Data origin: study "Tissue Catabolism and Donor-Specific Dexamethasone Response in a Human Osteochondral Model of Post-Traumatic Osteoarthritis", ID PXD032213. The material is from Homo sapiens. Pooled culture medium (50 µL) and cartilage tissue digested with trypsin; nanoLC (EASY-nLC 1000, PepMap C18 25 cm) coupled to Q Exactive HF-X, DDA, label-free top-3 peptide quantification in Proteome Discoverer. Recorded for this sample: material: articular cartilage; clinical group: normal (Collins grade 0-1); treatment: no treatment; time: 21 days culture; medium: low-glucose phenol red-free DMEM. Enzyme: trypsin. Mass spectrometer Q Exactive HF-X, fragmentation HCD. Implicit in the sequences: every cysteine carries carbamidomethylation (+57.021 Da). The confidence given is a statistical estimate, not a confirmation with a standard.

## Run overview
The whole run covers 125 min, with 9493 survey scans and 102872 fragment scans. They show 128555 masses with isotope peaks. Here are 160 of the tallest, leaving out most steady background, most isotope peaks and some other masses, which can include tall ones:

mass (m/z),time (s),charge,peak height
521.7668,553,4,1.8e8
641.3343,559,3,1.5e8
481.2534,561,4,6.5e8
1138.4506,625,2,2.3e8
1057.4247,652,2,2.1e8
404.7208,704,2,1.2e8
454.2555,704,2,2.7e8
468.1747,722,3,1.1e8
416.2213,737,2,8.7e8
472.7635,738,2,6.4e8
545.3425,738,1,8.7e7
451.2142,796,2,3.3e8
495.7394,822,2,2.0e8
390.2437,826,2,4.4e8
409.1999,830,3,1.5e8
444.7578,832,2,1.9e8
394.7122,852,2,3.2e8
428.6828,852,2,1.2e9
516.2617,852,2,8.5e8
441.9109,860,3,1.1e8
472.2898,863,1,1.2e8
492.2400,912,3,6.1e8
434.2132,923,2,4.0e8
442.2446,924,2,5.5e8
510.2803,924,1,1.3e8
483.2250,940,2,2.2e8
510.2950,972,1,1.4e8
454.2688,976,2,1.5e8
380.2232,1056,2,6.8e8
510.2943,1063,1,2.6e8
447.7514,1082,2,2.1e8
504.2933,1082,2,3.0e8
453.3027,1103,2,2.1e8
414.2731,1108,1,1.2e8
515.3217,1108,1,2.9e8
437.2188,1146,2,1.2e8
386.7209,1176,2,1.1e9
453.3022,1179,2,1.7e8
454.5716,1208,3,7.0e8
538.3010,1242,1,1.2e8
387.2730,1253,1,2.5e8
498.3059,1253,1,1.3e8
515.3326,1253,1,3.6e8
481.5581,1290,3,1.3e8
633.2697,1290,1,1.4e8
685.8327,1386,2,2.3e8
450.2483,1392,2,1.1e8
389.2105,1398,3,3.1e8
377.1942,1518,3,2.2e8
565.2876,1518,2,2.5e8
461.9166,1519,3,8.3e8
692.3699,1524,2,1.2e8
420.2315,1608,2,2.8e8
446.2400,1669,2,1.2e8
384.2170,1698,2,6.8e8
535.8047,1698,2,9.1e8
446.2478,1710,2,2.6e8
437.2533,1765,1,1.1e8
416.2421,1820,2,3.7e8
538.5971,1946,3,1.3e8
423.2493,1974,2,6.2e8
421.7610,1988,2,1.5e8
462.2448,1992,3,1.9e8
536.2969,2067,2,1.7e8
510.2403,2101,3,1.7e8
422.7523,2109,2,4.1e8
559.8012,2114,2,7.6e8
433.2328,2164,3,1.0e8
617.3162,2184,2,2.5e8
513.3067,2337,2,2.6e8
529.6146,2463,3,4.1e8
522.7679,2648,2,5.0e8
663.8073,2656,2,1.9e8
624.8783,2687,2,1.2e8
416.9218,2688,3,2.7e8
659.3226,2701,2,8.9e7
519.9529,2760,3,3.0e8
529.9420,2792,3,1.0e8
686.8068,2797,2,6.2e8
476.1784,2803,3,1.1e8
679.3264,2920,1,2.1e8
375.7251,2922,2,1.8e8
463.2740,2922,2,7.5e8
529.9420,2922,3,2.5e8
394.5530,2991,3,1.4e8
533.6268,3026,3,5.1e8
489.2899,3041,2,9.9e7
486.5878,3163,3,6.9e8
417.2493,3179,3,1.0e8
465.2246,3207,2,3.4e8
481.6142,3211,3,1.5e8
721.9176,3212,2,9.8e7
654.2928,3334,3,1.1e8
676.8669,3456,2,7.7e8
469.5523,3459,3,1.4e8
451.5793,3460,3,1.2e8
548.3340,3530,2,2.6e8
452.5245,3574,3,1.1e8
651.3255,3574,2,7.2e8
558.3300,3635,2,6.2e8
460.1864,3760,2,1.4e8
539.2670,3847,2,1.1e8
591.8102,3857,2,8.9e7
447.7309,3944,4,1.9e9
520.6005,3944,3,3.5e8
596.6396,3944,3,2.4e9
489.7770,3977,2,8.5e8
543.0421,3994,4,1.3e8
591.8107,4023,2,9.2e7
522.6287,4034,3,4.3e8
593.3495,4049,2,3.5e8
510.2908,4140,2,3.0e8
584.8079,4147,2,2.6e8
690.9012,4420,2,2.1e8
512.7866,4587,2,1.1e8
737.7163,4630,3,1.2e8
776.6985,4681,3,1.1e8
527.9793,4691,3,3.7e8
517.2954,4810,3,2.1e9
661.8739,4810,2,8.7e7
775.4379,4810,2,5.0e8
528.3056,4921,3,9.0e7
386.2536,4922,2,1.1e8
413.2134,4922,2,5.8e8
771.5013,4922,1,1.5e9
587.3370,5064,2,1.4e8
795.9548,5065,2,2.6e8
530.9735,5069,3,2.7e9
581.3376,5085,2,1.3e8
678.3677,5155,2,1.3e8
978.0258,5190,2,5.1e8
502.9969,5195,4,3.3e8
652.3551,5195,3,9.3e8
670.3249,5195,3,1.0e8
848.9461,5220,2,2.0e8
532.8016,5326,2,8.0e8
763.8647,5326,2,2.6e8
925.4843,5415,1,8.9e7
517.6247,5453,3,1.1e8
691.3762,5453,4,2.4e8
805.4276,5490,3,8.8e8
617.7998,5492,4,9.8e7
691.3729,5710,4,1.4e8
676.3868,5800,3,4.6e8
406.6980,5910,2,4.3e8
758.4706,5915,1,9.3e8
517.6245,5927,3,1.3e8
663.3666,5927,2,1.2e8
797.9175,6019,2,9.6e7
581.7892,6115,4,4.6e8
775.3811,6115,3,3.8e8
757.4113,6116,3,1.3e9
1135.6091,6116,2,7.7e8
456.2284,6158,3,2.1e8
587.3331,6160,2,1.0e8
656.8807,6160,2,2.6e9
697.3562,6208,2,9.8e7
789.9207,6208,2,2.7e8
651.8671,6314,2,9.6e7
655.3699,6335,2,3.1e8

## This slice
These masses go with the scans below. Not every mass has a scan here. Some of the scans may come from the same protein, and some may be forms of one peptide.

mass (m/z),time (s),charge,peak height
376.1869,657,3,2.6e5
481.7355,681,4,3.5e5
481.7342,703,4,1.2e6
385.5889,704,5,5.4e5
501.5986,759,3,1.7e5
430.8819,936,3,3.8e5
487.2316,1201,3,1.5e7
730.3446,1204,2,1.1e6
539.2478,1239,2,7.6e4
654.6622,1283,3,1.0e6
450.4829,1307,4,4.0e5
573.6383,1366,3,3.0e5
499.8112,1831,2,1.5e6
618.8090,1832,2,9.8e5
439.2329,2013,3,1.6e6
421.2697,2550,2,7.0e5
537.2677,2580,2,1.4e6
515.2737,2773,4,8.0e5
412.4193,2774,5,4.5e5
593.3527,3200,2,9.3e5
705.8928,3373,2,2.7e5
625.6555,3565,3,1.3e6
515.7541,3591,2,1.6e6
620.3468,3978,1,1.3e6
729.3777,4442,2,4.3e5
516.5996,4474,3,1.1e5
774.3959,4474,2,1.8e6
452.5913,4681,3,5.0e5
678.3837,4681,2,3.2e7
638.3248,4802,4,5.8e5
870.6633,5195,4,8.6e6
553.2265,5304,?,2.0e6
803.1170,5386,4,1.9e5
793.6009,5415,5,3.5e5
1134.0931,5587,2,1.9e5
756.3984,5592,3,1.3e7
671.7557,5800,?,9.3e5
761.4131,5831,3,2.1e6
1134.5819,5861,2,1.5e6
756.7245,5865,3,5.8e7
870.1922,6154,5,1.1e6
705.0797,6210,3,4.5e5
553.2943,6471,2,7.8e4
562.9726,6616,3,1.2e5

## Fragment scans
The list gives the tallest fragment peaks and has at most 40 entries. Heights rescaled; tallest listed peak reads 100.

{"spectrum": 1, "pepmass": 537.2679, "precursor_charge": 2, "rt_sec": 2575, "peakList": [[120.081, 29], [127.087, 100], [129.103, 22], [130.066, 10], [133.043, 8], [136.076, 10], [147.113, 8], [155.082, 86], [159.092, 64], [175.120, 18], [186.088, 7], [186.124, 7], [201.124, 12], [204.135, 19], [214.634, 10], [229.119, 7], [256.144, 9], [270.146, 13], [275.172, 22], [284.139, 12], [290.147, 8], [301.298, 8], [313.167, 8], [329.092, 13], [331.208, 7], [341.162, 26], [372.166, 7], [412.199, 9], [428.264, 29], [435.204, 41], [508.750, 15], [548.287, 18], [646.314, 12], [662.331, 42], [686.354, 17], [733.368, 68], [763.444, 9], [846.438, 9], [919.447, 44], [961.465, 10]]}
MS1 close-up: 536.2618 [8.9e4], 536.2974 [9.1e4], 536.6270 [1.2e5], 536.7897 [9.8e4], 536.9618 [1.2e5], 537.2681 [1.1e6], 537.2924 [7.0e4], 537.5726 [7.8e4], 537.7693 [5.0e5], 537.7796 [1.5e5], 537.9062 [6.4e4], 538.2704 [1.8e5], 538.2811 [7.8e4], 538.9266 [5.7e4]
Peptide call: GPWANICAGK
Est. probability: 0.99
Other possibilities: none in contention
What each peak is: 127.087 a2; 129.103 y1-H2O; 133.043 imm(C(cam)); 147.113 y1; 155.082 b2; 159.092 imm(W); 186.088 internal AN; 186.124 y2-H2O; 204.135 y2; 256.144 internal PW-CO; 275.172 y3; 284.139 internal PW; 313.167 a3; 341.162 b3; 372.166 internal WAN; 412.199 b4; 435.204 y4; 508.750 y9++; 548.287 y5; 662.331 y6; 733.368 y7; 919.447 y8

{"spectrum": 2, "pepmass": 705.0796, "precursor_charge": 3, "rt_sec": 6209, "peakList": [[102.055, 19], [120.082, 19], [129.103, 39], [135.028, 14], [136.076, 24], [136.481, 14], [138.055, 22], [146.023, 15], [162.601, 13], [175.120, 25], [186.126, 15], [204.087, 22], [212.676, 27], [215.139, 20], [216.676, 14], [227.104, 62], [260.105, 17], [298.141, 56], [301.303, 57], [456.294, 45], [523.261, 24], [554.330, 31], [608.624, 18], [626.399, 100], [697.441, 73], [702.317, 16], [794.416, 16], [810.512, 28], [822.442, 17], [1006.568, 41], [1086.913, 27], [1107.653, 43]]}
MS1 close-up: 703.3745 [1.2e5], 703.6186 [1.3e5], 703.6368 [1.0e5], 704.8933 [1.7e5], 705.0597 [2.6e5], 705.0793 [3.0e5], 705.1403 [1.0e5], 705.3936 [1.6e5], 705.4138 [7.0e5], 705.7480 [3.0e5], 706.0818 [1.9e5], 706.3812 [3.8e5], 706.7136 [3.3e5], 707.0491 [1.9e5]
Peptide call: LSHNALSVLAPEALAGLPALR
Est. probability: 0.90
Other possibilities: none in contention
What each peak is: 102.055 imm(E); 175.120 y1; 227.104 internal PE; 298.141 internal APE; 456.294 y4; 523.261 b5; 554.330 y11++; 626.399 y6; 697.441 y7; 810.512 y8; 822.442 b8; 1006.568 b10; 1107.653 y11

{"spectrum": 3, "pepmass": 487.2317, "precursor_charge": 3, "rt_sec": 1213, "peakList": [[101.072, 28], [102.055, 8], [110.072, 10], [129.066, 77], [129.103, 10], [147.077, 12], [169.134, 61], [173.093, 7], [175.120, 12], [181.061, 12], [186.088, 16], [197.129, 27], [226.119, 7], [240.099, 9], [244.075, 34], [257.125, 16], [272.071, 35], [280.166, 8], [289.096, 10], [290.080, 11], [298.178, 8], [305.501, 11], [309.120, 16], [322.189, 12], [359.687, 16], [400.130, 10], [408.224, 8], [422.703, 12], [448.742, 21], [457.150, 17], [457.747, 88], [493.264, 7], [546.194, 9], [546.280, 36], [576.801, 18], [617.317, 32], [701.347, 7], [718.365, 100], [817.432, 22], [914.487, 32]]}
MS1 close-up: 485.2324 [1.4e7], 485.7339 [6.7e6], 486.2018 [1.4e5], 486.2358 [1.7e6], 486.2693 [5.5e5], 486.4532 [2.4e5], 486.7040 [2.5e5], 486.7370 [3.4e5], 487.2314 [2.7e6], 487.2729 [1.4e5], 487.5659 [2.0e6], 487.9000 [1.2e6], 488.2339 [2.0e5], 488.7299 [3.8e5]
Peptide call: ECQGAPVTASHFR
Est. probability: 0.99
Other possibilities: none in contention
What each peak is: 101.072 imm(Q); 102.055 a1; 110.072 imm(H); 129.066 internal GA; 169.134 internal PV-CO; 173.093 internal TA; 175.120 y1; 186.088 internal QG; 197.129 internal PV; 226.119 internal GAP; 257.125 internal QGA; 272.071 b2-H2O; 280.166 internal PVT-H2O; 289.096 internal CQ; 290.080 b2; 298.178 internal PVT; 322.189 y2; 359.687 y6++; 400.130 b3-H2O; 448.742 y8-H2O++; 457.150 b4-H2O; 457.747 y8++; 493.264 y9++; 546.194 b5; 546.280 y4; 576.801 y11-H2O++; 617.317 y5; 718.365 y6; 817.432 y7; 914.487 y8

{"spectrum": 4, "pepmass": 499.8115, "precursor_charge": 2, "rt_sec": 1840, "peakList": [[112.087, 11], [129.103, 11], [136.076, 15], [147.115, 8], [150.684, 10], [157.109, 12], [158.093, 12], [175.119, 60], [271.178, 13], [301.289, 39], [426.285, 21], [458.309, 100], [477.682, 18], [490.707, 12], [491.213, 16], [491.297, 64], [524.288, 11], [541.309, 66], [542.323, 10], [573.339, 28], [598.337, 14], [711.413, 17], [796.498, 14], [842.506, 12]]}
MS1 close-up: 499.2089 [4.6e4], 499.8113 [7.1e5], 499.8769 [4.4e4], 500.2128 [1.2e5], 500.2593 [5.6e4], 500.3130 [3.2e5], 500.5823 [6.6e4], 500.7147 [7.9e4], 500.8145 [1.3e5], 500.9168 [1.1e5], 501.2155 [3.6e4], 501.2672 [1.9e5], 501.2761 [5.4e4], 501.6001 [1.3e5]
Peptide call: RVAVN[Deamidated]GLLR
Est. probability: 0.99
Other possibilities: none in contention
What each peak is: 112.087 imm(R-NH3); 157.109 y1-H2O; 158.093 y1-NH3; 175.119 y1; 271.178 y2-NH3; 426.285 b4; 458.309 y4; 491.297 precursor-NH3++; 524.288 b5-NH3; 541.309 b5; 573.339 y5; 598.337 b6; 711.413 b7; 842.506 y8

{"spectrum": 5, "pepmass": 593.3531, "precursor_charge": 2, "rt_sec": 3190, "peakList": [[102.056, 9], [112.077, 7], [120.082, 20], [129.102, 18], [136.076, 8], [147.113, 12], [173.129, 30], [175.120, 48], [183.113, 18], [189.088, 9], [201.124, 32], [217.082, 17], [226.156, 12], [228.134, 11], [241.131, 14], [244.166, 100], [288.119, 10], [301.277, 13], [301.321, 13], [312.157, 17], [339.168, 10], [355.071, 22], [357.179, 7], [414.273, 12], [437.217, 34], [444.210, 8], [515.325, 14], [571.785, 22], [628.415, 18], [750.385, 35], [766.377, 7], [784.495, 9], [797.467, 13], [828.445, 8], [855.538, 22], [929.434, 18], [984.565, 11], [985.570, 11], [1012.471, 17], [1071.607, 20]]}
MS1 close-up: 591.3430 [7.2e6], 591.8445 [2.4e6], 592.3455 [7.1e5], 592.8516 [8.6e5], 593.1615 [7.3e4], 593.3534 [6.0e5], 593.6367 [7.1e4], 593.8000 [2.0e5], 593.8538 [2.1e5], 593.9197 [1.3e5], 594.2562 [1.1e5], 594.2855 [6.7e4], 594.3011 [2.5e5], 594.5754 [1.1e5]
Peptide call: no reliable match

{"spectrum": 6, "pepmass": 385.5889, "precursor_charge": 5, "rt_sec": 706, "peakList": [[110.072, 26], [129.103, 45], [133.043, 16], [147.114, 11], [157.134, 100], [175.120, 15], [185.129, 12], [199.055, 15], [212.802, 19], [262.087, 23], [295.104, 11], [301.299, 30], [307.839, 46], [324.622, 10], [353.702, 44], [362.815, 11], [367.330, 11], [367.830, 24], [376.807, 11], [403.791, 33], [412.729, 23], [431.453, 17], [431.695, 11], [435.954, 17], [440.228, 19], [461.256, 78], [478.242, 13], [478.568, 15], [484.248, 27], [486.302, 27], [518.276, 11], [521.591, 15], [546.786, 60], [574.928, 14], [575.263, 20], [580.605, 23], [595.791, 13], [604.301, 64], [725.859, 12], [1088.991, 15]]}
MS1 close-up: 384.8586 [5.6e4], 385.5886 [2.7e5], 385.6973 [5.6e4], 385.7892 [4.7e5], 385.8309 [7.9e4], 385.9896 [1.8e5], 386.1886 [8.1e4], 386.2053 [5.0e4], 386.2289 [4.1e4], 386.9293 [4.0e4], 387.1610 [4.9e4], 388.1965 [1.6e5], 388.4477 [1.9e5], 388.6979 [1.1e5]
Peptide call: AICEN[Deamidated]KN[Deamidated]GNPHRENLR
Est. probability: 0.95
Other possibilities: none in contention
What each peak is: 110.072 imm(H); 133.043 imm(C(cam)); 157.134 a2; 175.120 y1; 185.129 b2; 307.839 y7+++; 412.729 y6++; 461.256 y7++; 484.248 y12+++; 518.276 y8++; 546.786 y9++; 580.605 y14+++; 595.791 y10-NH3++; 604.301 y10++; 725.859 y12++

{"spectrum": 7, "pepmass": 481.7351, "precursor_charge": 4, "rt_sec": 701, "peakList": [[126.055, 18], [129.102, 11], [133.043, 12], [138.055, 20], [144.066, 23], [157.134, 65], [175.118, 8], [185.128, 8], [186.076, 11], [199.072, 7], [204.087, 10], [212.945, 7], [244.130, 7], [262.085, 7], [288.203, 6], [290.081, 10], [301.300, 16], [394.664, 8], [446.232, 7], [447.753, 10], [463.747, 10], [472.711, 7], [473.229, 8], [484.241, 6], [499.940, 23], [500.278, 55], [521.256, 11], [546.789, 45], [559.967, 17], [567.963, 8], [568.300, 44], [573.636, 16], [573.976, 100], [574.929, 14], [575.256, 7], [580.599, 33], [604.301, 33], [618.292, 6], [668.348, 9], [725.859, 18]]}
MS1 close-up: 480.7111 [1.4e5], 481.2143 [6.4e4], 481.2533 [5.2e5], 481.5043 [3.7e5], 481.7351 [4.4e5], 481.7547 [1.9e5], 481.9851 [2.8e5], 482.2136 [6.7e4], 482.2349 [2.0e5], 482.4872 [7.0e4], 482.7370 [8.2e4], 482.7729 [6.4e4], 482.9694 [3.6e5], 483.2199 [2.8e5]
The same neutral mass as scan 6, at another charge and at about the same time. Recurring here: that scan's b2, y1, y9++, y10++, y12++, y12+++ and y14+++.
Peptide call: AICEN[Deamidated]KN[Deamidated]GNPHRENLR
Est. probability: 0.95
Other possibilities: none in contention
What each peak is: 133.043 imm(C(cam)); 157.134 a2; 175.118 y1; 185.128 b2; 288.203 y2; 484.241 y12+++; 546.789 y9++; 580.599 y14+++; 604.301 y10++; 618.292 y15+++; 668.348 y11++; 725.859 y12++

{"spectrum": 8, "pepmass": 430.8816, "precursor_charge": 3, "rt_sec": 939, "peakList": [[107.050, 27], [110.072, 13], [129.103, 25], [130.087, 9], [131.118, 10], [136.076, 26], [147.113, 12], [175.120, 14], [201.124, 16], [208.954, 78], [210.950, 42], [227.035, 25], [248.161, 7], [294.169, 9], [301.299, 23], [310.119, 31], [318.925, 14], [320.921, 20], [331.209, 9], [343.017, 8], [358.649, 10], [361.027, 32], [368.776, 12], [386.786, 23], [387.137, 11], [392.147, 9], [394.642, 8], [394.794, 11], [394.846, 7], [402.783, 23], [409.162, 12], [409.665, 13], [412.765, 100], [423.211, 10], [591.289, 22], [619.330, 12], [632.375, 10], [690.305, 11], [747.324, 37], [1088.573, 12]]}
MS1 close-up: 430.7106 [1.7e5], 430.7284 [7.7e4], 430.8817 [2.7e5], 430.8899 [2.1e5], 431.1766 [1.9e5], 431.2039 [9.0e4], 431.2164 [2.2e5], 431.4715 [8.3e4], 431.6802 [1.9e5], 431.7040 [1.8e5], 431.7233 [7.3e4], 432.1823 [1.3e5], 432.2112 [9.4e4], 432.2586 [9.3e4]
Peptide call: RHELCGDYIK
Est. probability: 0.40
Other possibilities: none in contention
What each peak is: 110.072 imm(H); 129.103 y1-H2O; 130.087 y1-NH3; 136.076 imm(Y); 147.113 y1; 294.169 b2; 423.211 b3

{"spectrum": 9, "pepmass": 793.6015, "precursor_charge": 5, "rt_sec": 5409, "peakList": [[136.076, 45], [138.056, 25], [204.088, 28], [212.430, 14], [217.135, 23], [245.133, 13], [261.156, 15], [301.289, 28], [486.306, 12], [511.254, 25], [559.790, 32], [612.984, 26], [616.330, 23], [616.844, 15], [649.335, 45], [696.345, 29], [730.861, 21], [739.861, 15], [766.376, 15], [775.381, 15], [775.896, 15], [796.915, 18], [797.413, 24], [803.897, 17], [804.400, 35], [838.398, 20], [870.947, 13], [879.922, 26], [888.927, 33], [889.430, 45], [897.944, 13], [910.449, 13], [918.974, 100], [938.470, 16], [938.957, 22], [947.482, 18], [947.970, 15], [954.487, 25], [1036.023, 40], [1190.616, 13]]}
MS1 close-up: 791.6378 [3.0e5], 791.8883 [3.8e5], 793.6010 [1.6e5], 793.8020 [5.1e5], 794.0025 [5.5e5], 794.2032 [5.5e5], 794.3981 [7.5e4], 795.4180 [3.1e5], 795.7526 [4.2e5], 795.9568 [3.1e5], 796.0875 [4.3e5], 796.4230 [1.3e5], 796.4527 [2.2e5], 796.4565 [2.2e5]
Peptide call: SQRPHQGVDILCSAGSTVYAPFTGMIVGQEKPYQNK
Est. probability: 0.90
Other possibilities: none in contention
What each peak is: 136.076 imm(Y); 245.133 internal MI; 261.156 y2; 559.790 b10++; 612.984 y16+++; 616.330 b11++; 649.335 y5; 696.345 b12++; 730.861 b13-H2O++; 739.861 b13++; 766.376 b14-H2O++; 775.381 b14++; 796.915 y14++; 797.413 y14++ iso1; 803.897 b15++; 838.398 b16-H2O++; 888.927 b17-H2O++; 889.430 y7-NH3; 897.944 b17++; 910.449 y16-NH3++; 918.974 y16++; 938.470 b18-H2O++; 938.957 b18-NH3++; 947.482 b18++; 954.487 y17++; 1036.023 y18++; 1190.616 y10

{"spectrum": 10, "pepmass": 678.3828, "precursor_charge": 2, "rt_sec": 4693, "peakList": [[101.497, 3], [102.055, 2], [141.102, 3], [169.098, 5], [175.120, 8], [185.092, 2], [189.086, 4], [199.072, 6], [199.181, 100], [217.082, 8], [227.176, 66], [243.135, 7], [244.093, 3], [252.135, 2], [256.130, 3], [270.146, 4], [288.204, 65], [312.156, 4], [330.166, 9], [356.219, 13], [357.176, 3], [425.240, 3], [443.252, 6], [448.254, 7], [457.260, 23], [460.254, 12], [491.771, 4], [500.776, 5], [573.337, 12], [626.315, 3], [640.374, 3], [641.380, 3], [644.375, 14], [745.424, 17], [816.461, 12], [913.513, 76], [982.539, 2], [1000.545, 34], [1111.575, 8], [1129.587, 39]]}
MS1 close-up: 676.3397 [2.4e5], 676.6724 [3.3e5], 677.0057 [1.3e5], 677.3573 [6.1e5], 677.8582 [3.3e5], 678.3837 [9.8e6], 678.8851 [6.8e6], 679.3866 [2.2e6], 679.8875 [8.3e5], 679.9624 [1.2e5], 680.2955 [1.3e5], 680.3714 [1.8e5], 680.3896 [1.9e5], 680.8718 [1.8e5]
Peptide call: LLESPATALGDIR
Est. probability: 0.99
Other possibilities: none in contention
What each peak is: 102.055 imm(E); 141.102 internal PA-CO; 169.098 internal PA; 175.120 y1; 185.092 internal SP; 189.086 internal ES-CO; 199.072 internal ES-H2O; 199.181 a2; 217.082 internal ES; 227.176 b2; 243.135 internal LE; 252.135 internal PAT-H2O; 256.130 internal SPA; 270.146 internal PAT; 288.204 y2; 312.156 internal LES-H2O; 330.166 internal LES; 356.219 b3; 357.176 internal SPAT; 425.240 b4-H2O; 443.252 b4; 448.254 y9-H2O++; 457.260 y9++; 460.254 y4; 491.771 y10-H2O++; 500.776 y10++; 573.337 y5; 644.375 y6; 745.424 y7; 816.461 y8; 913.513 y9; 982.539 y10-H2O; 1000.545 y10; 1111.575 y11-H2O; 1129.587 y11

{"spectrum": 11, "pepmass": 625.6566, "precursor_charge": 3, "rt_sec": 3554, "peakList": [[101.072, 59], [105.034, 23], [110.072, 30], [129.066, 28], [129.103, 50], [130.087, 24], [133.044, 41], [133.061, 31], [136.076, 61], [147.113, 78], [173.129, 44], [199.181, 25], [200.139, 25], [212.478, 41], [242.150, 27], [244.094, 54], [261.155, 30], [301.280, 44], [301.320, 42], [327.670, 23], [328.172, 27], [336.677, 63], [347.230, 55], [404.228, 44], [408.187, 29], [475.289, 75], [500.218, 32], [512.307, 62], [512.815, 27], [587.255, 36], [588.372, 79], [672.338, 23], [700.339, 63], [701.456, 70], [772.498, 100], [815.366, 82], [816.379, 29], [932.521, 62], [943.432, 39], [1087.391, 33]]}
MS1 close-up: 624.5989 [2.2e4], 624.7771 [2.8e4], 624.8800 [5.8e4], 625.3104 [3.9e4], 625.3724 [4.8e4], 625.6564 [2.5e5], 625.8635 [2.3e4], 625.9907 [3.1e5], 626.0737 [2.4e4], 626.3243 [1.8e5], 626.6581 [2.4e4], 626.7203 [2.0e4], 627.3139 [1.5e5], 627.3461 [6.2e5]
Peptide call: GNRGDSIDQCALIQSIK
Est. probability: 0.99
Other possibilities: none in contention
What each peak is: 101.072 imm(Q); 129.103 y1-H2O; 130.087 y1-NH3; 133.044 imm(C(cam)); 147.113 y1; 242.150 internal IQ; 244.094 internal DQ; 328.172 b3; 347.230 y3; 408.187 b8++; 475.289 y4; 500.218 b5; 587.255 b6; 588.372 y5; 700.339 b7; 701.456 y6; 772.498 y7; 815.366 b8; 932.521 y8; 943.432 b9

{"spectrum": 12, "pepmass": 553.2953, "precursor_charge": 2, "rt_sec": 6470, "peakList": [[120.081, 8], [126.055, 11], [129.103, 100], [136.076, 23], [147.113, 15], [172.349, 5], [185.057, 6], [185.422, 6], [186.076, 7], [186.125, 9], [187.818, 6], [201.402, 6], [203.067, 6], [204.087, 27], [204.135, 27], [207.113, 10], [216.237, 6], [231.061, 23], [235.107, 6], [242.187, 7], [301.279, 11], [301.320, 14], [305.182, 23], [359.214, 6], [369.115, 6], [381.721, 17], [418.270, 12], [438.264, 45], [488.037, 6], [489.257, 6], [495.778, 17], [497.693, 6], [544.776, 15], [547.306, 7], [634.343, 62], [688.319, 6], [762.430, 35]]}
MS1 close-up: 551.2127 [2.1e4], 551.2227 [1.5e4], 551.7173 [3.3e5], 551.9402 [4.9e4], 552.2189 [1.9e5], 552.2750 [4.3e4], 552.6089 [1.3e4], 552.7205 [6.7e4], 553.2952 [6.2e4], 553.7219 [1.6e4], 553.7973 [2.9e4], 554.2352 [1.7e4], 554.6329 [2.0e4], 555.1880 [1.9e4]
Peptide call: DDLKSELTGK
Est. probability: 0.99
Other possibilities: none in contention
What each peak is: 129.103 y1-H2O; 147.113 y1; 186.125 y2-H2O; 203.067 a2; 204.135 y2; 231.061 b2; 242.187 internal LK; 305.182 y3; 381.721 y7++; 418.270 y4; 438.264 y8++; 495.778 y9++; 544.776 precursor-NH3++; 547.306 y5; 634.343 y6; 688.319 b6; 762.430 y7

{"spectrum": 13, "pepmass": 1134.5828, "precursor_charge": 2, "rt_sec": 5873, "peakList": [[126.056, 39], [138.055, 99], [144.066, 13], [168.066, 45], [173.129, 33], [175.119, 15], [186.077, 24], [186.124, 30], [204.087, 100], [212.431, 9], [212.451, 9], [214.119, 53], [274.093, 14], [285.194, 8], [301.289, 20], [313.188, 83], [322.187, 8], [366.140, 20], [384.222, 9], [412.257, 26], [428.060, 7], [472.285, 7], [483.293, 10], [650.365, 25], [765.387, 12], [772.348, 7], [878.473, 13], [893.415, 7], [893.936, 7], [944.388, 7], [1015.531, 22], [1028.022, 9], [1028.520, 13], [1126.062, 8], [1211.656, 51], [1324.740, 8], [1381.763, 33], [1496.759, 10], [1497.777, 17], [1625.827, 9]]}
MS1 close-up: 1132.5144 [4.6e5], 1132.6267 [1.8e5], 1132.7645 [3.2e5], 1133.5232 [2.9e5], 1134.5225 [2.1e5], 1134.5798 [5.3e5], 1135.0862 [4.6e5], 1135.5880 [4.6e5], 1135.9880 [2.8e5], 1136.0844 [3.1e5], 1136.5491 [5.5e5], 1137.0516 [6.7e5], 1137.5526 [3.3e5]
Peptide call: NVVVACEN[Deamidated]GLPVHLDQSIFR
Est. probability: 0.95
Other possibilities: none in contention
What each peak is: 175.119 y1; 186.124 a2; 214.119 b2; 285.194 a3; 313.188 b3; 322.187 y2; 412.257 b4; 483.293 b5; 650.365 y5; 765.387 y6; 878.473 y7; 1015.531 y8; 1028.022 y18++; 1028.520 y18++ iso1; 1126.062 precursor-NH3++; 1211.656 y10; 1324.740 y11; 1381.763 y12; 1625.827 y14

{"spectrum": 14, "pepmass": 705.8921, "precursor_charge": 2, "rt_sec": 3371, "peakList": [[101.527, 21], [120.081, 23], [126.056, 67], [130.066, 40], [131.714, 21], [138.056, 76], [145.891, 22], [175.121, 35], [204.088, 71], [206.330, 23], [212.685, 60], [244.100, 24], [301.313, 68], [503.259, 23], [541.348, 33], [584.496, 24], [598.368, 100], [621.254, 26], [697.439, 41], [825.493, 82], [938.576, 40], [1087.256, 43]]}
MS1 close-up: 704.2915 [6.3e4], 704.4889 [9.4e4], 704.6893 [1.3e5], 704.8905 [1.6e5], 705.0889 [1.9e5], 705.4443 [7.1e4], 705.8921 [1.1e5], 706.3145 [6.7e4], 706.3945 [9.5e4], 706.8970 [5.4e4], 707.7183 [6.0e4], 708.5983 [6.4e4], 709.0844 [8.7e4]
Peptide call: GSAEQLQVGPVAVR
Est. probability: 0.90
Other possibilities: none in contention
What each peak is: 175.121 y1; 541.348 y5; 598.368 y6; 697.439 y7; 825.493 y8; 938.576 y9

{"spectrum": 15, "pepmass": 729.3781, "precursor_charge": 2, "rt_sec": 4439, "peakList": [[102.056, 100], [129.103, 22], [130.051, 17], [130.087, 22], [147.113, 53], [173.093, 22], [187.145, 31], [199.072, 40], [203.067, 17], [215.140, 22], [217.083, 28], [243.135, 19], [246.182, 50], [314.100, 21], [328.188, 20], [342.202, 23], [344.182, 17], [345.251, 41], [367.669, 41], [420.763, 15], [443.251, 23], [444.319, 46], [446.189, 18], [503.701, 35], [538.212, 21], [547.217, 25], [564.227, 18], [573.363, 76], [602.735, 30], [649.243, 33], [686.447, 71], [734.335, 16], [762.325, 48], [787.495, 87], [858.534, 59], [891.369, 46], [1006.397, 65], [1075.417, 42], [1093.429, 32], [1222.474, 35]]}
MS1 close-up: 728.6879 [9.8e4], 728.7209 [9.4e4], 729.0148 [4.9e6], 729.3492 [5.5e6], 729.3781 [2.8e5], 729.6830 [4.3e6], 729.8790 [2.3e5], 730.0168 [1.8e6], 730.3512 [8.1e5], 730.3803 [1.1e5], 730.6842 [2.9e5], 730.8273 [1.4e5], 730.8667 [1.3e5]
Peptide call: no confident match

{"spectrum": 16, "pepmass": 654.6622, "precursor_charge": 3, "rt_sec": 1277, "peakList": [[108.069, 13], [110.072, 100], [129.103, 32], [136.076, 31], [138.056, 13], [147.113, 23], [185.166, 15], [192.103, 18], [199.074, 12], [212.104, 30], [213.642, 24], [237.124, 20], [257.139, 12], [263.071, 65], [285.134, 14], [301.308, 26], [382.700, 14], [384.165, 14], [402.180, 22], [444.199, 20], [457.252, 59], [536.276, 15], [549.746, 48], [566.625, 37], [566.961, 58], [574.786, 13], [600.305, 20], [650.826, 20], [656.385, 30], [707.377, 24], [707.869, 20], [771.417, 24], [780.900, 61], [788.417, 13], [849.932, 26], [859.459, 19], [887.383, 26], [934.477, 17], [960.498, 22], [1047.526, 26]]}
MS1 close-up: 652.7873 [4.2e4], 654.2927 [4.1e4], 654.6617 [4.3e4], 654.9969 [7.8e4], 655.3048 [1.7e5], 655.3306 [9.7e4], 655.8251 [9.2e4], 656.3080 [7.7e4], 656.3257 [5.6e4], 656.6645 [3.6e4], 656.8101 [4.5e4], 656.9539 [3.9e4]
Peptide call: YTHFLTQHYDAKPQGR
Est. probability: 0.99
Other possibilities: none in contention
What each peak is: 110.072 imm(H); 136.076 imm(Y); 237.124 a2; 257.139 internal HF-CO; 285.134 internal HF; 384.165 b3-H2O; 402.180 b3; 457.252 y4; 536.276 y9++; 566.625 y14+++; 566.961 y14+++ iso1; 600.305 y10++; 650.826 y11++; 656.385 y6; 707.377 y12++; 771.417 y7; 780.900 y13++; 934.477 y8

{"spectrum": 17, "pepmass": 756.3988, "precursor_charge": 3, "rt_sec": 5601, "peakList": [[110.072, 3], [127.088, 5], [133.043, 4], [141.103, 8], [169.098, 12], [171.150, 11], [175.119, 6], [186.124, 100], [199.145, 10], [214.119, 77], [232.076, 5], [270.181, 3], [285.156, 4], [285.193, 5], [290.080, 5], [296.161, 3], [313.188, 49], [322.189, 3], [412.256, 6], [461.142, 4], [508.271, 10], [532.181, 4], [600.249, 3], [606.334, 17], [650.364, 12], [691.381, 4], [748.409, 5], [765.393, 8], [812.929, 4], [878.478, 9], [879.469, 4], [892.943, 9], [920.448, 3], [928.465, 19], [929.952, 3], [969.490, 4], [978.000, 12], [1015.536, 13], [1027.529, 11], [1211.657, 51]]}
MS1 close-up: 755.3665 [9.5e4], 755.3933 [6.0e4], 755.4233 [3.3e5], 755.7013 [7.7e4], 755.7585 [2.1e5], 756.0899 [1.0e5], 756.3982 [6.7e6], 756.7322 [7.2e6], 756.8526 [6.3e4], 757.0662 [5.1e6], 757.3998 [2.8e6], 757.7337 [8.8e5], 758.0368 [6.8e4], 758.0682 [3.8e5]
Compared with scan 13, the neutral mass is about 0.98 Da lighter. Recurring here: that scan's b4, y1, y2, y5, y6, y7, y8 and y10. Moved by the same mass, divided by the ion's charge: that scan's y18++ to 1027.529.
Peptide call: NVVVACENGLPVHLDQSIFR
Est. probability: 0.99
Other possibilities: none in contention
What each peak is: 110.072 imm(H); 133.043 imm(C(cam)); 171.150 internal VV-CO; 175.119 y1; 186.124 a2; 199.145 internal VV; 214.119 b2; 232.076 internal AC; 270.181 internal VVA; 285.156 internal NGL; 285.193 a3; 290.080 internal CE; 296.161 b3-NH3; 313.188 b3; 322.189 y2; 412.256 b4; 508.271 y8++; 606.334 y10++; 650.364 y5; 691.381 y12++; 748.409 y13++; 765.393 y6; 812.929 y14++; 878.478 y7; 892.943 y15++; 928.465 y16++; 969.490 y17-NH3++; 978.000 y17++; 1015.536 y8; 1027.529 y18++; 1211.657 y10

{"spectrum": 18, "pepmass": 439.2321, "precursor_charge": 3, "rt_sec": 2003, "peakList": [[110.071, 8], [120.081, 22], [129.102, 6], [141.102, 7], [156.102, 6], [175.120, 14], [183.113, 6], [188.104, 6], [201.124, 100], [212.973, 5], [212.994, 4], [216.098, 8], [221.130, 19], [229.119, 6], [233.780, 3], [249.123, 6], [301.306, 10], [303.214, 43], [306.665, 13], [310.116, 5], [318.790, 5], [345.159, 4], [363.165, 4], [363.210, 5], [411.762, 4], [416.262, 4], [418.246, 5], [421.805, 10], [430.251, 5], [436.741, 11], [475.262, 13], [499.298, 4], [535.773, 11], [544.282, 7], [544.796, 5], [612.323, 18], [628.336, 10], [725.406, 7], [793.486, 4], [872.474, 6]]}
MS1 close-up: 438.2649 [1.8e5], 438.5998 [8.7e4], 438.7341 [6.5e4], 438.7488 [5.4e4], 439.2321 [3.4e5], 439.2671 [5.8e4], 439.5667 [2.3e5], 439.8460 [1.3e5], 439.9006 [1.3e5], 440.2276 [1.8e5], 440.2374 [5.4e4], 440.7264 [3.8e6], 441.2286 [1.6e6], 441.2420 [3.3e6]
Peptide call: DINTFIHGN[Deamidated]KR
Est. probability: 0.99
Other possibilities: none in contention
What each peak is: 110.071 imm(H); 120.081 imm(F); 175.120 y1; 188.104 internal NT-CO; 201.124 a2; 216.098 internal NT; 221.130 internal TF-CO; 229.119 b2; 249.123 internal TF; 303.214 y2; 306.665 y5++; 310.116 internal HGN[Deamidated]; 345.159 internal NTF-H2O; 363.165 internal NTF; 363.210 y6++; 418.246 y3; 436.741 y7++; 475.262 y4; 535.773 y9-NH3++; 544.282 y9++; 612.323 y5; 725.406 y6; 872.474 y7

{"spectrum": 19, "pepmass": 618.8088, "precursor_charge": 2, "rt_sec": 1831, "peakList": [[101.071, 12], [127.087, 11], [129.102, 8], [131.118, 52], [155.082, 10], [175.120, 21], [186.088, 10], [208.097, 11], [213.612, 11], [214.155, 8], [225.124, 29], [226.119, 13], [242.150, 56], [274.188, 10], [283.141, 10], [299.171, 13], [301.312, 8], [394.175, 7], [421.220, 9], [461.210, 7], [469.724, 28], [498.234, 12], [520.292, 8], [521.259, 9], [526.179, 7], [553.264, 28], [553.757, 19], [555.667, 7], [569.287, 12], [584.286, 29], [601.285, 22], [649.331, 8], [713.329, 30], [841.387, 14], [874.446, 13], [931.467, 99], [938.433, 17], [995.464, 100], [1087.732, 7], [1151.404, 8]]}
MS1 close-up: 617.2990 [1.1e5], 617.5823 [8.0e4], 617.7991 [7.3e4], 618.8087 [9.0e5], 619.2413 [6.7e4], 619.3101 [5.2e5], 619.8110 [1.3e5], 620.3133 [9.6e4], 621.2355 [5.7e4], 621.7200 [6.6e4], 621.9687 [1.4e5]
Peptide call: IQGPQEYM[Oxidation]VR
Est. probability: 0.99
Other possibilities: none in contention
What each peak is: 101.071 imm(Q); 127.087 internal GP-CO; 155.082 internal GP; 175.120 y1; 186.088 internal QG; 214.155 a2; 225.124 b2-NH3; 226.119 internal PQ; 242.150 b2; 274.188 y2; 283.141 internal QGP; 299.171 b3; 421.220 y3; 461.210 y7-NH3++; 469.724 y7++; 498.234 y8++; 520.292 y4-CH4SO; 553.264 y9-H2O++; 584.286 y4; 649.331 y5-CH4SO; 713.329 y5; 841.387 y6; 874.446 y7-CH4SO; 931.467 y8-CH4SO; 938.433 y7; 995.464 y8

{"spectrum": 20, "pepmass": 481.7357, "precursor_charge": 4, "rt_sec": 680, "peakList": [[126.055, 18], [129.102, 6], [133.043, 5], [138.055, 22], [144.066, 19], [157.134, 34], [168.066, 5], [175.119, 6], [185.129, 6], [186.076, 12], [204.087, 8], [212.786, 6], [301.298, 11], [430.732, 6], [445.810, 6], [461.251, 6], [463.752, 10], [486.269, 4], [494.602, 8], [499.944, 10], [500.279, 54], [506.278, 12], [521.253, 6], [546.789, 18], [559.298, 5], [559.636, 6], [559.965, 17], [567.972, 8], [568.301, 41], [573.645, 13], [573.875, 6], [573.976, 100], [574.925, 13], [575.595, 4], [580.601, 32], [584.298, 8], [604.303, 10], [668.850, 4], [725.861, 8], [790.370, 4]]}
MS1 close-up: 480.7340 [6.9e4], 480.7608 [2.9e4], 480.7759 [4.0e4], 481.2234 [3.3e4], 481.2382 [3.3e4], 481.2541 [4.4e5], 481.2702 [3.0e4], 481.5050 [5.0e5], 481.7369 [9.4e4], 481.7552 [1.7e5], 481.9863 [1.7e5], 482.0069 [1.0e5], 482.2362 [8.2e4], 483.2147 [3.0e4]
Same precursor as scan 7 and at about the same time. Shared peaks include scan 7's b2, y1, y9++, y10++, y12++ and y14+++.
Peptide call: AICEN[Deamidated]KN[Deamidated]GNPHRENLR
Est. probability: 0.85
Other possibilities: none in contention
What each peak is: 133.043 imm(C(cam)); 157.134 a2; 175.119 y1; 185.129 b2; 461.251 y7++; 546.789 y9++; 580.601 y14+++; 604.303 y10++; 725.861 y12++; 790.370 y13++

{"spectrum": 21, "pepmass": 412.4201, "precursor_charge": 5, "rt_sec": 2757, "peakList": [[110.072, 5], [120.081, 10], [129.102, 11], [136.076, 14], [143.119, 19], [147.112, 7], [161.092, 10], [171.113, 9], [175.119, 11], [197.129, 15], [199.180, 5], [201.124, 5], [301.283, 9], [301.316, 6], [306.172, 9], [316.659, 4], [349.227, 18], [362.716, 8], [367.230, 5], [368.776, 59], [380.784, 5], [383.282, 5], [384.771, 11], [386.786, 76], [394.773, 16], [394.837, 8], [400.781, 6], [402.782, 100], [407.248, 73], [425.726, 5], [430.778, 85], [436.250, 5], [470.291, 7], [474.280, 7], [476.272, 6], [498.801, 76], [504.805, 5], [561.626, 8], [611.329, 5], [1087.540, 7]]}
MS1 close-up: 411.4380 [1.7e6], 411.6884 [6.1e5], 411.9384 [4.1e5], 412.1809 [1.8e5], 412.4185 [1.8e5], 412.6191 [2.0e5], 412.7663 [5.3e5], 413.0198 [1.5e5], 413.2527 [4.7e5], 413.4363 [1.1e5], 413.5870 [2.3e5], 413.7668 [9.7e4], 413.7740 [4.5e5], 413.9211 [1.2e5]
Peptide call: GLTSPCKDINTFIHGNKR
Est. probability: 0.90
Other possibilities: none in contention
What each peak is: 110.072 imm(H); 120.081 imm(F); 143.119 a2; 171.113 b2; 175.119 y1; 306.172 y5++; 362.716 y6++; 436.250 y7++; 474.280 y4; 611.329 y5

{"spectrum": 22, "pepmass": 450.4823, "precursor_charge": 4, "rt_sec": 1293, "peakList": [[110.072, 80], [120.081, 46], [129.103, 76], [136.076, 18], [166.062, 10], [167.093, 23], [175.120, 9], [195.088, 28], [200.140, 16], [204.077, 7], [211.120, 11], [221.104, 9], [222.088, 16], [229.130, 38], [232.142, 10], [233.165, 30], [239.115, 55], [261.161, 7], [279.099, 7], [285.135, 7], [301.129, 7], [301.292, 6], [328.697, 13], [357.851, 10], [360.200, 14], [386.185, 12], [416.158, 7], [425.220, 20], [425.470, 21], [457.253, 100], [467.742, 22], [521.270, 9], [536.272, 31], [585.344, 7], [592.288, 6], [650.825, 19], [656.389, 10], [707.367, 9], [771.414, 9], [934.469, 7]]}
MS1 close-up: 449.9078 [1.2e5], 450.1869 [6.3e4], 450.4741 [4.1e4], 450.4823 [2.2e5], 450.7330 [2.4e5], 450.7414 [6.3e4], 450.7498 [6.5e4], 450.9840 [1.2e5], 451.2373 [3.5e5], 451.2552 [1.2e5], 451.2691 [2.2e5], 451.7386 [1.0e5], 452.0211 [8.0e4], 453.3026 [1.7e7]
Compared with scan 16, this peptide measures about 163.06 Da lighter. Shared peaks include that scan's y4, y6, y7, y8, y9++, y11++ and y12++. Shifted by that mass: scan 16's b3 to 239.115 (b2 here).
Peptide call: THFLTQHYDAKPQGR
Est. probability: 0.99
Other possibilities: none in contention
What each peak is: 110.072 imm(H); 120.081 imm(F); 136.076 imm(Y); 175.120 y1; 200.140 internal AK; 211.120 a2; 221.104 b2-H2O; 229.130 y4++; 232.142 y2; 233.165 internal FL-CO; 239.115 b2; 261.161 internal FL; 279.099 internal YD; 285.135 internal HF; 301.129 internal HY; 328.697 y6++; 357.851 y9+++; 360.200 y3; 386.185 b3; 416.158 internal HYD; 425.220 y14++++; 425.470 y14++++ iso1; 457.253 y4; 467.742 y8++; 536.272 y9++; 585.344 y5; 650.825 y11++; 656.389 y6; 707.367 y12++; 771.414 y7; 934.469 y8

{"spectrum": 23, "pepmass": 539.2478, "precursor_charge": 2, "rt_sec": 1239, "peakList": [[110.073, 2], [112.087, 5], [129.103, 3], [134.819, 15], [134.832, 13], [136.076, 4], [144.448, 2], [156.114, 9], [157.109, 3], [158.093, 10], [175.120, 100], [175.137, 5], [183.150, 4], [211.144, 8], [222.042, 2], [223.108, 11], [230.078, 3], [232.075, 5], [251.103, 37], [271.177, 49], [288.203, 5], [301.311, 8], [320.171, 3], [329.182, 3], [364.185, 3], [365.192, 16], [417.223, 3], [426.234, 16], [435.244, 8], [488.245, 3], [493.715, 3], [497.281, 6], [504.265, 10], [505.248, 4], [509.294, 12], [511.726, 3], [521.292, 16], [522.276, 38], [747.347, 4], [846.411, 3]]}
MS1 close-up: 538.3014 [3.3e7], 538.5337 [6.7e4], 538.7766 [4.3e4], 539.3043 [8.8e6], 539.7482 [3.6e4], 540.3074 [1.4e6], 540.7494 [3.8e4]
Peptide call: ACVCVPESR
Est. probability: 0.95
Other possibilities: none in contention
What each peak is: 112.087 imm(R-NH3); 157.109 y1-H2O; 158.093 y1-NH3; 175.120 y1; 232.075 b2; 488.245 y4; 747.347 y6; 846.411 y7

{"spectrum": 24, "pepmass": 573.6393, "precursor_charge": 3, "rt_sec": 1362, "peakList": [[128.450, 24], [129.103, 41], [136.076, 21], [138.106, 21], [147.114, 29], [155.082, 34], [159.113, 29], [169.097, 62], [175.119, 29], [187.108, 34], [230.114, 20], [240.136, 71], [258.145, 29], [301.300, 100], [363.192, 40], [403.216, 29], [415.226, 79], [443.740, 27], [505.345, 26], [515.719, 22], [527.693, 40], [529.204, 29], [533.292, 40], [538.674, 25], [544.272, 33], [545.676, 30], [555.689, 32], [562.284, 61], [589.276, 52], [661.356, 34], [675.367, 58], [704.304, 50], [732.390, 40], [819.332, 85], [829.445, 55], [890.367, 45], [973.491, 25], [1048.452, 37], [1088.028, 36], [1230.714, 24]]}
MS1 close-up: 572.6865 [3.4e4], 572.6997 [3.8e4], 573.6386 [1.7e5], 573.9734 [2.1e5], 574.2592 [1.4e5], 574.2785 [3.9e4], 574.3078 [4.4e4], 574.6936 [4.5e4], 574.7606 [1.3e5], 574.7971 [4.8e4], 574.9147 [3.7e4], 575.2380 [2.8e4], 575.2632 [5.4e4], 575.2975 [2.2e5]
Peptide call: KSSSATLASGPAQGLSEK
Est. probability: 0.99
Other possibilities: none in contention
What each peak is: 129.103 y1-H2O; 147.114 y1; 258.145 y2-H2O; 363.192 y3; 415.226 y8++; 443.740 y9++; 533.292 y5; 544.272 b6-H2O; 562.284 b6; 661.356 y6; 675.367 b7; 732.390 y7; 829.445 y8; 973.491 y10

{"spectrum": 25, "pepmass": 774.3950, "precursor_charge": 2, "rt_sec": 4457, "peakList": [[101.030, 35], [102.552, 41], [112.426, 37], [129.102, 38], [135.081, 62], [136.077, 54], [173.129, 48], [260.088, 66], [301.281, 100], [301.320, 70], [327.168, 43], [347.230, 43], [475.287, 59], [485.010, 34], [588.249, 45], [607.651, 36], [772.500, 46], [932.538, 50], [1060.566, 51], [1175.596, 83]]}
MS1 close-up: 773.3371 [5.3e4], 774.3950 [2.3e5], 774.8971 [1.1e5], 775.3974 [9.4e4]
Against scan 11, this peptide measures about 327.17 Da lighter. Shared peaks include that scan's y3, y4, y7 and y8. Moved by the same mass: that scan's b6 to 260.088 (b3 here).
Peptide call: GDSIDQCALIQSIK
Est. probability: 0.99
Other possibilities: none in contention
What each peak is: 129.102 y1-H2O; 260.088 b3; 347.230 y3; 475.287 y4; 772.500 y7; 932.538 y8; 1060.566 y9; 1175.596 y10

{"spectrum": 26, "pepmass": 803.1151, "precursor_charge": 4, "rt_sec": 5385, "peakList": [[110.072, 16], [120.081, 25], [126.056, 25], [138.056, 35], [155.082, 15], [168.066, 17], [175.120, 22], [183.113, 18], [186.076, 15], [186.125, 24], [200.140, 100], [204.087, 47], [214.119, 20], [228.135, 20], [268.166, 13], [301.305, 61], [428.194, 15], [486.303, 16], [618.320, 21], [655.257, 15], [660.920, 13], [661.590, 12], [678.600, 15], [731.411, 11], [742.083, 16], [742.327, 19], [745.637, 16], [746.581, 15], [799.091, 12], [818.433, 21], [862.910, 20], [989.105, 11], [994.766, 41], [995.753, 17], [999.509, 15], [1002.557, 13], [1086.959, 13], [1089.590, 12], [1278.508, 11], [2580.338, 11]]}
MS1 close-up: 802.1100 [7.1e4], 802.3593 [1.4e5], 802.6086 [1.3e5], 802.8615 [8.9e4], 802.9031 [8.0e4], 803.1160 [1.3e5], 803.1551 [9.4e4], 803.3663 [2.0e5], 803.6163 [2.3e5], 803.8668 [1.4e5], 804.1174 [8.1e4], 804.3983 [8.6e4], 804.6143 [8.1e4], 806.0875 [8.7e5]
Peptide call: NLPGLCSDYCSAFHSNCHSAISLLTNDR
Est. probability: 0.90
Other possibilities: none in contention
What each peak is: 110.072 imm(H); 120.081 imm(F); 175.120 y1; 200.140 a2; 228.135 b2; 268.166 internal LPG; 428.194 internal PGLC; 618.320 y5; 731.411 y6; 818.433 y7; 862.910 y15++; 994.766 y26+++; 1002.557 y9; 1089.590 y10

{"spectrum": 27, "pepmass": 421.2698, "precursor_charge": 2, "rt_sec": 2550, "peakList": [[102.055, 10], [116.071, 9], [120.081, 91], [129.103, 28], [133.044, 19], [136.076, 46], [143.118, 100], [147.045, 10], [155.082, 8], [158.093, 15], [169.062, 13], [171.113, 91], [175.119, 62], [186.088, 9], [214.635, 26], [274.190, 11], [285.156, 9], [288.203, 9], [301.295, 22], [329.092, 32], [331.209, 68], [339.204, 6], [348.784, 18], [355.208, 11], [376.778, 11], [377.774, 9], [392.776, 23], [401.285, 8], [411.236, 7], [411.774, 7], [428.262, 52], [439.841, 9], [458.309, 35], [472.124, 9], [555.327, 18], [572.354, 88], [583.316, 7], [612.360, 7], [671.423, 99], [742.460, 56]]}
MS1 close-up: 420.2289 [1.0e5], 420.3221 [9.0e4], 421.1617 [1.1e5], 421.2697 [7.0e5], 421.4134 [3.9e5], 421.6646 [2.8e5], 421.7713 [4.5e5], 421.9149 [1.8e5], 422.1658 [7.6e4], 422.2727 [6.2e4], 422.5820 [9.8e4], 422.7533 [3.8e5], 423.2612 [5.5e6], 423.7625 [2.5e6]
Peptide call: VAVNGLLR
Est. probability: 0.99
Other possibilities: none in contention
What each peak is: 143.118 a2; 158.093 y1-NH3; 171.113 b2; 175.119 y1; 285.156 internal AVN; 288.203 y2; 401.285 y3; 458.309 y4; 555.327 y5-NH3; 572.354 y5; 671.423 y6; 742.460 y7

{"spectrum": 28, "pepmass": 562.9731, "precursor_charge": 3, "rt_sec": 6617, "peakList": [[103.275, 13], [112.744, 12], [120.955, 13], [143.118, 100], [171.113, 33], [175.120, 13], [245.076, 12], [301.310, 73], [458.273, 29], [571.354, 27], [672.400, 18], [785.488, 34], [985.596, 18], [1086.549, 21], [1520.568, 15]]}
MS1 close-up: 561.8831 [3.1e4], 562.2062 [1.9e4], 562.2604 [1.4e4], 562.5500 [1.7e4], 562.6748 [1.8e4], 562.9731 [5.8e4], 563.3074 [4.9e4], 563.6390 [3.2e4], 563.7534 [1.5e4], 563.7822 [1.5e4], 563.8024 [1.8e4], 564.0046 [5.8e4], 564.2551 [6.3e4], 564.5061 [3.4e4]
Peptide call: GLGTDEESILTLLT[Dehydrated]SR
Est. probability: 0.25
Other possibilities: GLGTDEESILTLLTS[Dehydrated]R - 0.15
What each peak is, assuming the first: 143.118 a2; 171.113 b2; 175.120 y1; 245.076 internal DE; 458.273 y4; 571.354 y5; 672.400 y6; 785.488 y7; 985.596 y9

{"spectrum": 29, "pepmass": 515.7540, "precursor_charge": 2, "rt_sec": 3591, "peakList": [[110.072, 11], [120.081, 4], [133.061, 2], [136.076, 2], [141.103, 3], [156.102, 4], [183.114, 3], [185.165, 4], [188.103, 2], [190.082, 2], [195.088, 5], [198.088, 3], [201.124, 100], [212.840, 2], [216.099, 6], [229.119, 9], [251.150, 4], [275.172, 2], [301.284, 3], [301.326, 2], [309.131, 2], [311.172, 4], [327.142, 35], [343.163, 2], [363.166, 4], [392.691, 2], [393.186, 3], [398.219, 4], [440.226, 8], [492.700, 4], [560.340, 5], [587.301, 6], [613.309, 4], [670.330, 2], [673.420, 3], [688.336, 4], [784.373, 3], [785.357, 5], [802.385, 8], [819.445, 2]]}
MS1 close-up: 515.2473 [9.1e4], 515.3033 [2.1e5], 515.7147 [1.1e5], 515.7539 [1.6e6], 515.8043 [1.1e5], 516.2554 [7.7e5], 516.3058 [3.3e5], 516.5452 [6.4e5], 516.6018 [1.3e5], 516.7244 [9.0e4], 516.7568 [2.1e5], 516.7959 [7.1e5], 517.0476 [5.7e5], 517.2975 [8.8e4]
Against scan 18, this peptide measures about 285.18 Da lighter. Shared peaks include scan 18's b2. Moved by the same mass: scan 18's y3 to 133.061 (y1 here), y4 to 190.082 (y2 here), y5 to 327.142 (y3 here), y6 to 440.226 (y4 here), y7 to 587.301 (y5 here).
Peptide call: DINTFIHGN
Est. probability: 0.99
Other possibilities: none in contention
What each peak is: 110.072 imm(H); 120.081 imm(F); 133.061 y1; 188.103 internal NT-CO; 190.082 y2; 195.088 internal HG; 198.088 internal NT-H2O; 201.124 a2; 216.099 internal NT; 229.119 b2; 251.150 internal IH; 309.131 y3-H2O; 327.142 y3; 343.163 b3; 363.166 internal NTF; 392.691 y7-H2O++; 393.186 y7-NH3++; 398.219 internal FIH; 440.226 y4; 587.301 y5; 670.330 y6-H2O; 688.336 y6; 784.373 y7-H2O; 785.357 y7-NH3; 802.385 y7

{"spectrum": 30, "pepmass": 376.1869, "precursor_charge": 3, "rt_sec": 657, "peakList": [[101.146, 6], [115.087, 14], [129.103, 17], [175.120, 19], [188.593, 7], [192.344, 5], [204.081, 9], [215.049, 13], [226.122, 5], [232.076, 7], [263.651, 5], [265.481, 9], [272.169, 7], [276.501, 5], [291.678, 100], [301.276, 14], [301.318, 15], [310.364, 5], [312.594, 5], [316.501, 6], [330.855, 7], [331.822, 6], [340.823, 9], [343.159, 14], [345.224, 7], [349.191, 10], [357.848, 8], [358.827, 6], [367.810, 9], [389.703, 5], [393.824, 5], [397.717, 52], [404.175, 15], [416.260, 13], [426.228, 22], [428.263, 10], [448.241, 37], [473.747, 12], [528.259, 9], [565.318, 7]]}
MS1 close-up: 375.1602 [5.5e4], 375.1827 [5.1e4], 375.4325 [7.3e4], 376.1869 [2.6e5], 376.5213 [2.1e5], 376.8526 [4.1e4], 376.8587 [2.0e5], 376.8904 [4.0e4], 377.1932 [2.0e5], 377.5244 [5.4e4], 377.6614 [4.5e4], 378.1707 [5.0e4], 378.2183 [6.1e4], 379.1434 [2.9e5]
Peptide call: ACTPDGPRPR
Est. probability: 0.99
Other possibilities: none in contention
What each peak is: 175.120 y1; 204.081 a2; 232.076 b2; 265.481 y7+++; 272.169 y2; 291.678 y5++; 349.191 y6++; 397.717 y7++; 448.241 y8++; 528.259 y9++; 565.318 y5-NH3

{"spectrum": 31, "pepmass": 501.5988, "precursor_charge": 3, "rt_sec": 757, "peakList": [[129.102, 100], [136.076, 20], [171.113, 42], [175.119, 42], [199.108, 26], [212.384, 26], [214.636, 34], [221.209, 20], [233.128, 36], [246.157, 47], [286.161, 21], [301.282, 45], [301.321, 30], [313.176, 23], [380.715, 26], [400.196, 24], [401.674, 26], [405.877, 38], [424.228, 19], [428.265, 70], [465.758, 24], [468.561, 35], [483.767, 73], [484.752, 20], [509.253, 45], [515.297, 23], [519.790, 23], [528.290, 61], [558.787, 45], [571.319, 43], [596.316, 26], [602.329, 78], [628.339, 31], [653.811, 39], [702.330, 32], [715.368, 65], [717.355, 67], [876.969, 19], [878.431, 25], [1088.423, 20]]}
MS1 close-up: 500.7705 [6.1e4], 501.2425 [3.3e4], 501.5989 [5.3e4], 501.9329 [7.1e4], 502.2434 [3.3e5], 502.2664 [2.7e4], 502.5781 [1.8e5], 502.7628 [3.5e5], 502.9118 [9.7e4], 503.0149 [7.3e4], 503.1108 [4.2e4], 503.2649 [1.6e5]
Peptide call: RADGKPYSGPVEAR
Est. probability: 0.99
Other possibilities: none in contention
What each peak is: 136.076 imm(Y); 175.119 y1; 246.157 y2; 286.161 y5++; 313.176 b6++; 400.196 b4; 528.290 b5; 571.319 y5; 628.339 y6; 715.368 y7; 878.431 y8

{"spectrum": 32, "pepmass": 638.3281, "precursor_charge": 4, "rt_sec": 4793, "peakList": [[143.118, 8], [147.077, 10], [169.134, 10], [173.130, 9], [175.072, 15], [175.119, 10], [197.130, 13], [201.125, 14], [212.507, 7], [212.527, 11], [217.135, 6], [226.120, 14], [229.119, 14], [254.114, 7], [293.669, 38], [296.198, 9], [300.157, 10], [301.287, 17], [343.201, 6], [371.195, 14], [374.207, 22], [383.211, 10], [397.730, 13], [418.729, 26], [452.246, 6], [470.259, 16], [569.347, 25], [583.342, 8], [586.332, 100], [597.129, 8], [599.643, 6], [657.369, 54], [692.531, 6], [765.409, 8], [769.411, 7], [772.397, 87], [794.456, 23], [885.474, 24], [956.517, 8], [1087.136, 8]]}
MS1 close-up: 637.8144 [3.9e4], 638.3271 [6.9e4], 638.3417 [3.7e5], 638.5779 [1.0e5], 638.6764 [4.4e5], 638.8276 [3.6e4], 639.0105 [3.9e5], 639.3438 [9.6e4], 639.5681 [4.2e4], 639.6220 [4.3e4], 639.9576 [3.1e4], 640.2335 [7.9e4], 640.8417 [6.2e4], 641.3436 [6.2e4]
Peptide call: unknown

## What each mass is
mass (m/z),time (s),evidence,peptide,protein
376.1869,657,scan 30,ACTPDGPRPR,VWA1
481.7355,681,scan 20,AICEN[Deamidated]KN[Deamidated]GNPHRENLR,ANG
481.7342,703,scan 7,AICEN[Deamidated]KN[Deamidated]GNPHRENLR,ANG
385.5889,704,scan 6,AICEN[Deamidated]KN[Deamidated]GNPHRENLR,ANG
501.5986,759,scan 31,RADGKPYSGPVEAR,CILP2
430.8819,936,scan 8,RHELCGDYIK (only a guess),"HHIPL2, if the peptide is right"
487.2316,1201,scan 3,ECQGAPVTASHFR,CILP2
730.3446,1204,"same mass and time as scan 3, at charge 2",ECQGAPVTASHFR,CILP2
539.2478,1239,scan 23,ACVCVPESR,CHADL
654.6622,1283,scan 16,YTHFLTQHYDAKPQGR,ANG
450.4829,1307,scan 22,THFLTQHYDAKPQGR,ANG
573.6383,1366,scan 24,KSSSATLASGPAQGLSEK,HHIPL2
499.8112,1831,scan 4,RVAVN[Deamidated]GLLR,CILP2
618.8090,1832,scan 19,IQGPQEYM[Oxidation]VR,CILP2
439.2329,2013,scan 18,DINTFIHGN[Deamidated]KR,ANG
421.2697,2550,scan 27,VAVNGLLR,CILP2
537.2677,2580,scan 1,GPWANICAGK,LECT2
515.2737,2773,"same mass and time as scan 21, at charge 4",GLTSPCKDINTFIHGNKR,ANG
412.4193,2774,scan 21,GLTSPCKDINTFIHGNKR,ANG
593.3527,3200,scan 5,unassigned,-
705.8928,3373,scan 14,GSAEQLQVGPVAVR,CILP2
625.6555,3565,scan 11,GNRGDSIDQCALIQSIK,COL6A3
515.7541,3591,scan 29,DINTFIHGN,ANG
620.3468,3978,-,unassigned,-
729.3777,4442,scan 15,unassigned,-
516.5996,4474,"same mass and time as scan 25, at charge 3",GDSIDQCALIQSIK,COL6A3
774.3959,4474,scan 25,GDSIDQCALIQSIK,COL6A3
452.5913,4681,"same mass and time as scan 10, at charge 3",LLESPATALGDIR,CILP2
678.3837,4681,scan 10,LLESPATALGDIR,CILP2
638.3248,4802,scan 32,unassigned,-
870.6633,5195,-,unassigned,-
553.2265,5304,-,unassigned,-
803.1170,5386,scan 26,NLPGLCSDYCSAFHSNCHSAISLLTNDR,HHIPL2
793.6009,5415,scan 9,SQRPHQGVDILCSAGSTVYAPFTGMIVGQEKPYQNK,LECT2
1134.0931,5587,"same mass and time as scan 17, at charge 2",NVVVACENGLPVHLDQSIFR,ANG
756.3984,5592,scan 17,NVVVACENGLPVHLDQSIFR,ANG
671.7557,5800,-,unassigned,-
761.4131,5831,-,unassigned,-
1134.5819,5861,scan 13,NVVVACEN[Deamidated]GLPVHLDQSIFR,ANG
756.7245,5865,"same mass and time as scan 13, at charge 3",NVVVACEN[Deamidated]GLPVHLDQSIFR,ANG
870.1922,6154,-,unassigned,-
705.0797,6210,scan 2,LSHNALSVLAPEALAGLPALR,CHADL
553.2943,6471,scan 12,DDLKSELTGK,ANXA5
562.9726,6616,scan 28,GLGTDEESILTLLT[Dehydrated]SR (only a guess),"ANXA5, if the peptide is right"

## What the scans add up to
- Scans 1 and 9: 2 peptides of Leukocyte cell-derived chemotaxin-2 (LECT2, O14960). These scans cover residues 19-28 and 49-84 of its 151 residues.
- Scans 2 and 23: 2 peptides of Chondroadherin-like protein (CHADL, Q6NUI6). These scans cover residues 189-209 and 399-407 of its 762 residues.
- Scans 3, 4, 10, 14, 19, 27 and 31: 7 peptides of Cartilage intermediate layer protein 2 (CILP2, Q8IUL8). These scans cover residues 593-606, 651-664, 886-898, 945-954, 1020-1028 and 1118-1130 of its 1156 residues.
- Scans 6, 7, 13, 16, 17, 18, 20, 21, 22 and 29: 7 peptides of Angiogenin (ANG, P03950). These scans cover residues 30-45, 58-75, 79-94 and 126-145 of its 147 residues.
- Scans 11 and 25: 2 peptides of Collagen alpha-3(VI) chain (COL6A3, P12111). These scans cover residues 2368-2384 of its 3177 residues.
- Scans 24 and 26: 2 peptides of HHIP-like protein 2 (HHIPL2, Q6UWX4). These scans cover residues 128-155 and 646-663 of its 724 residues. Scan 8 may belong here too.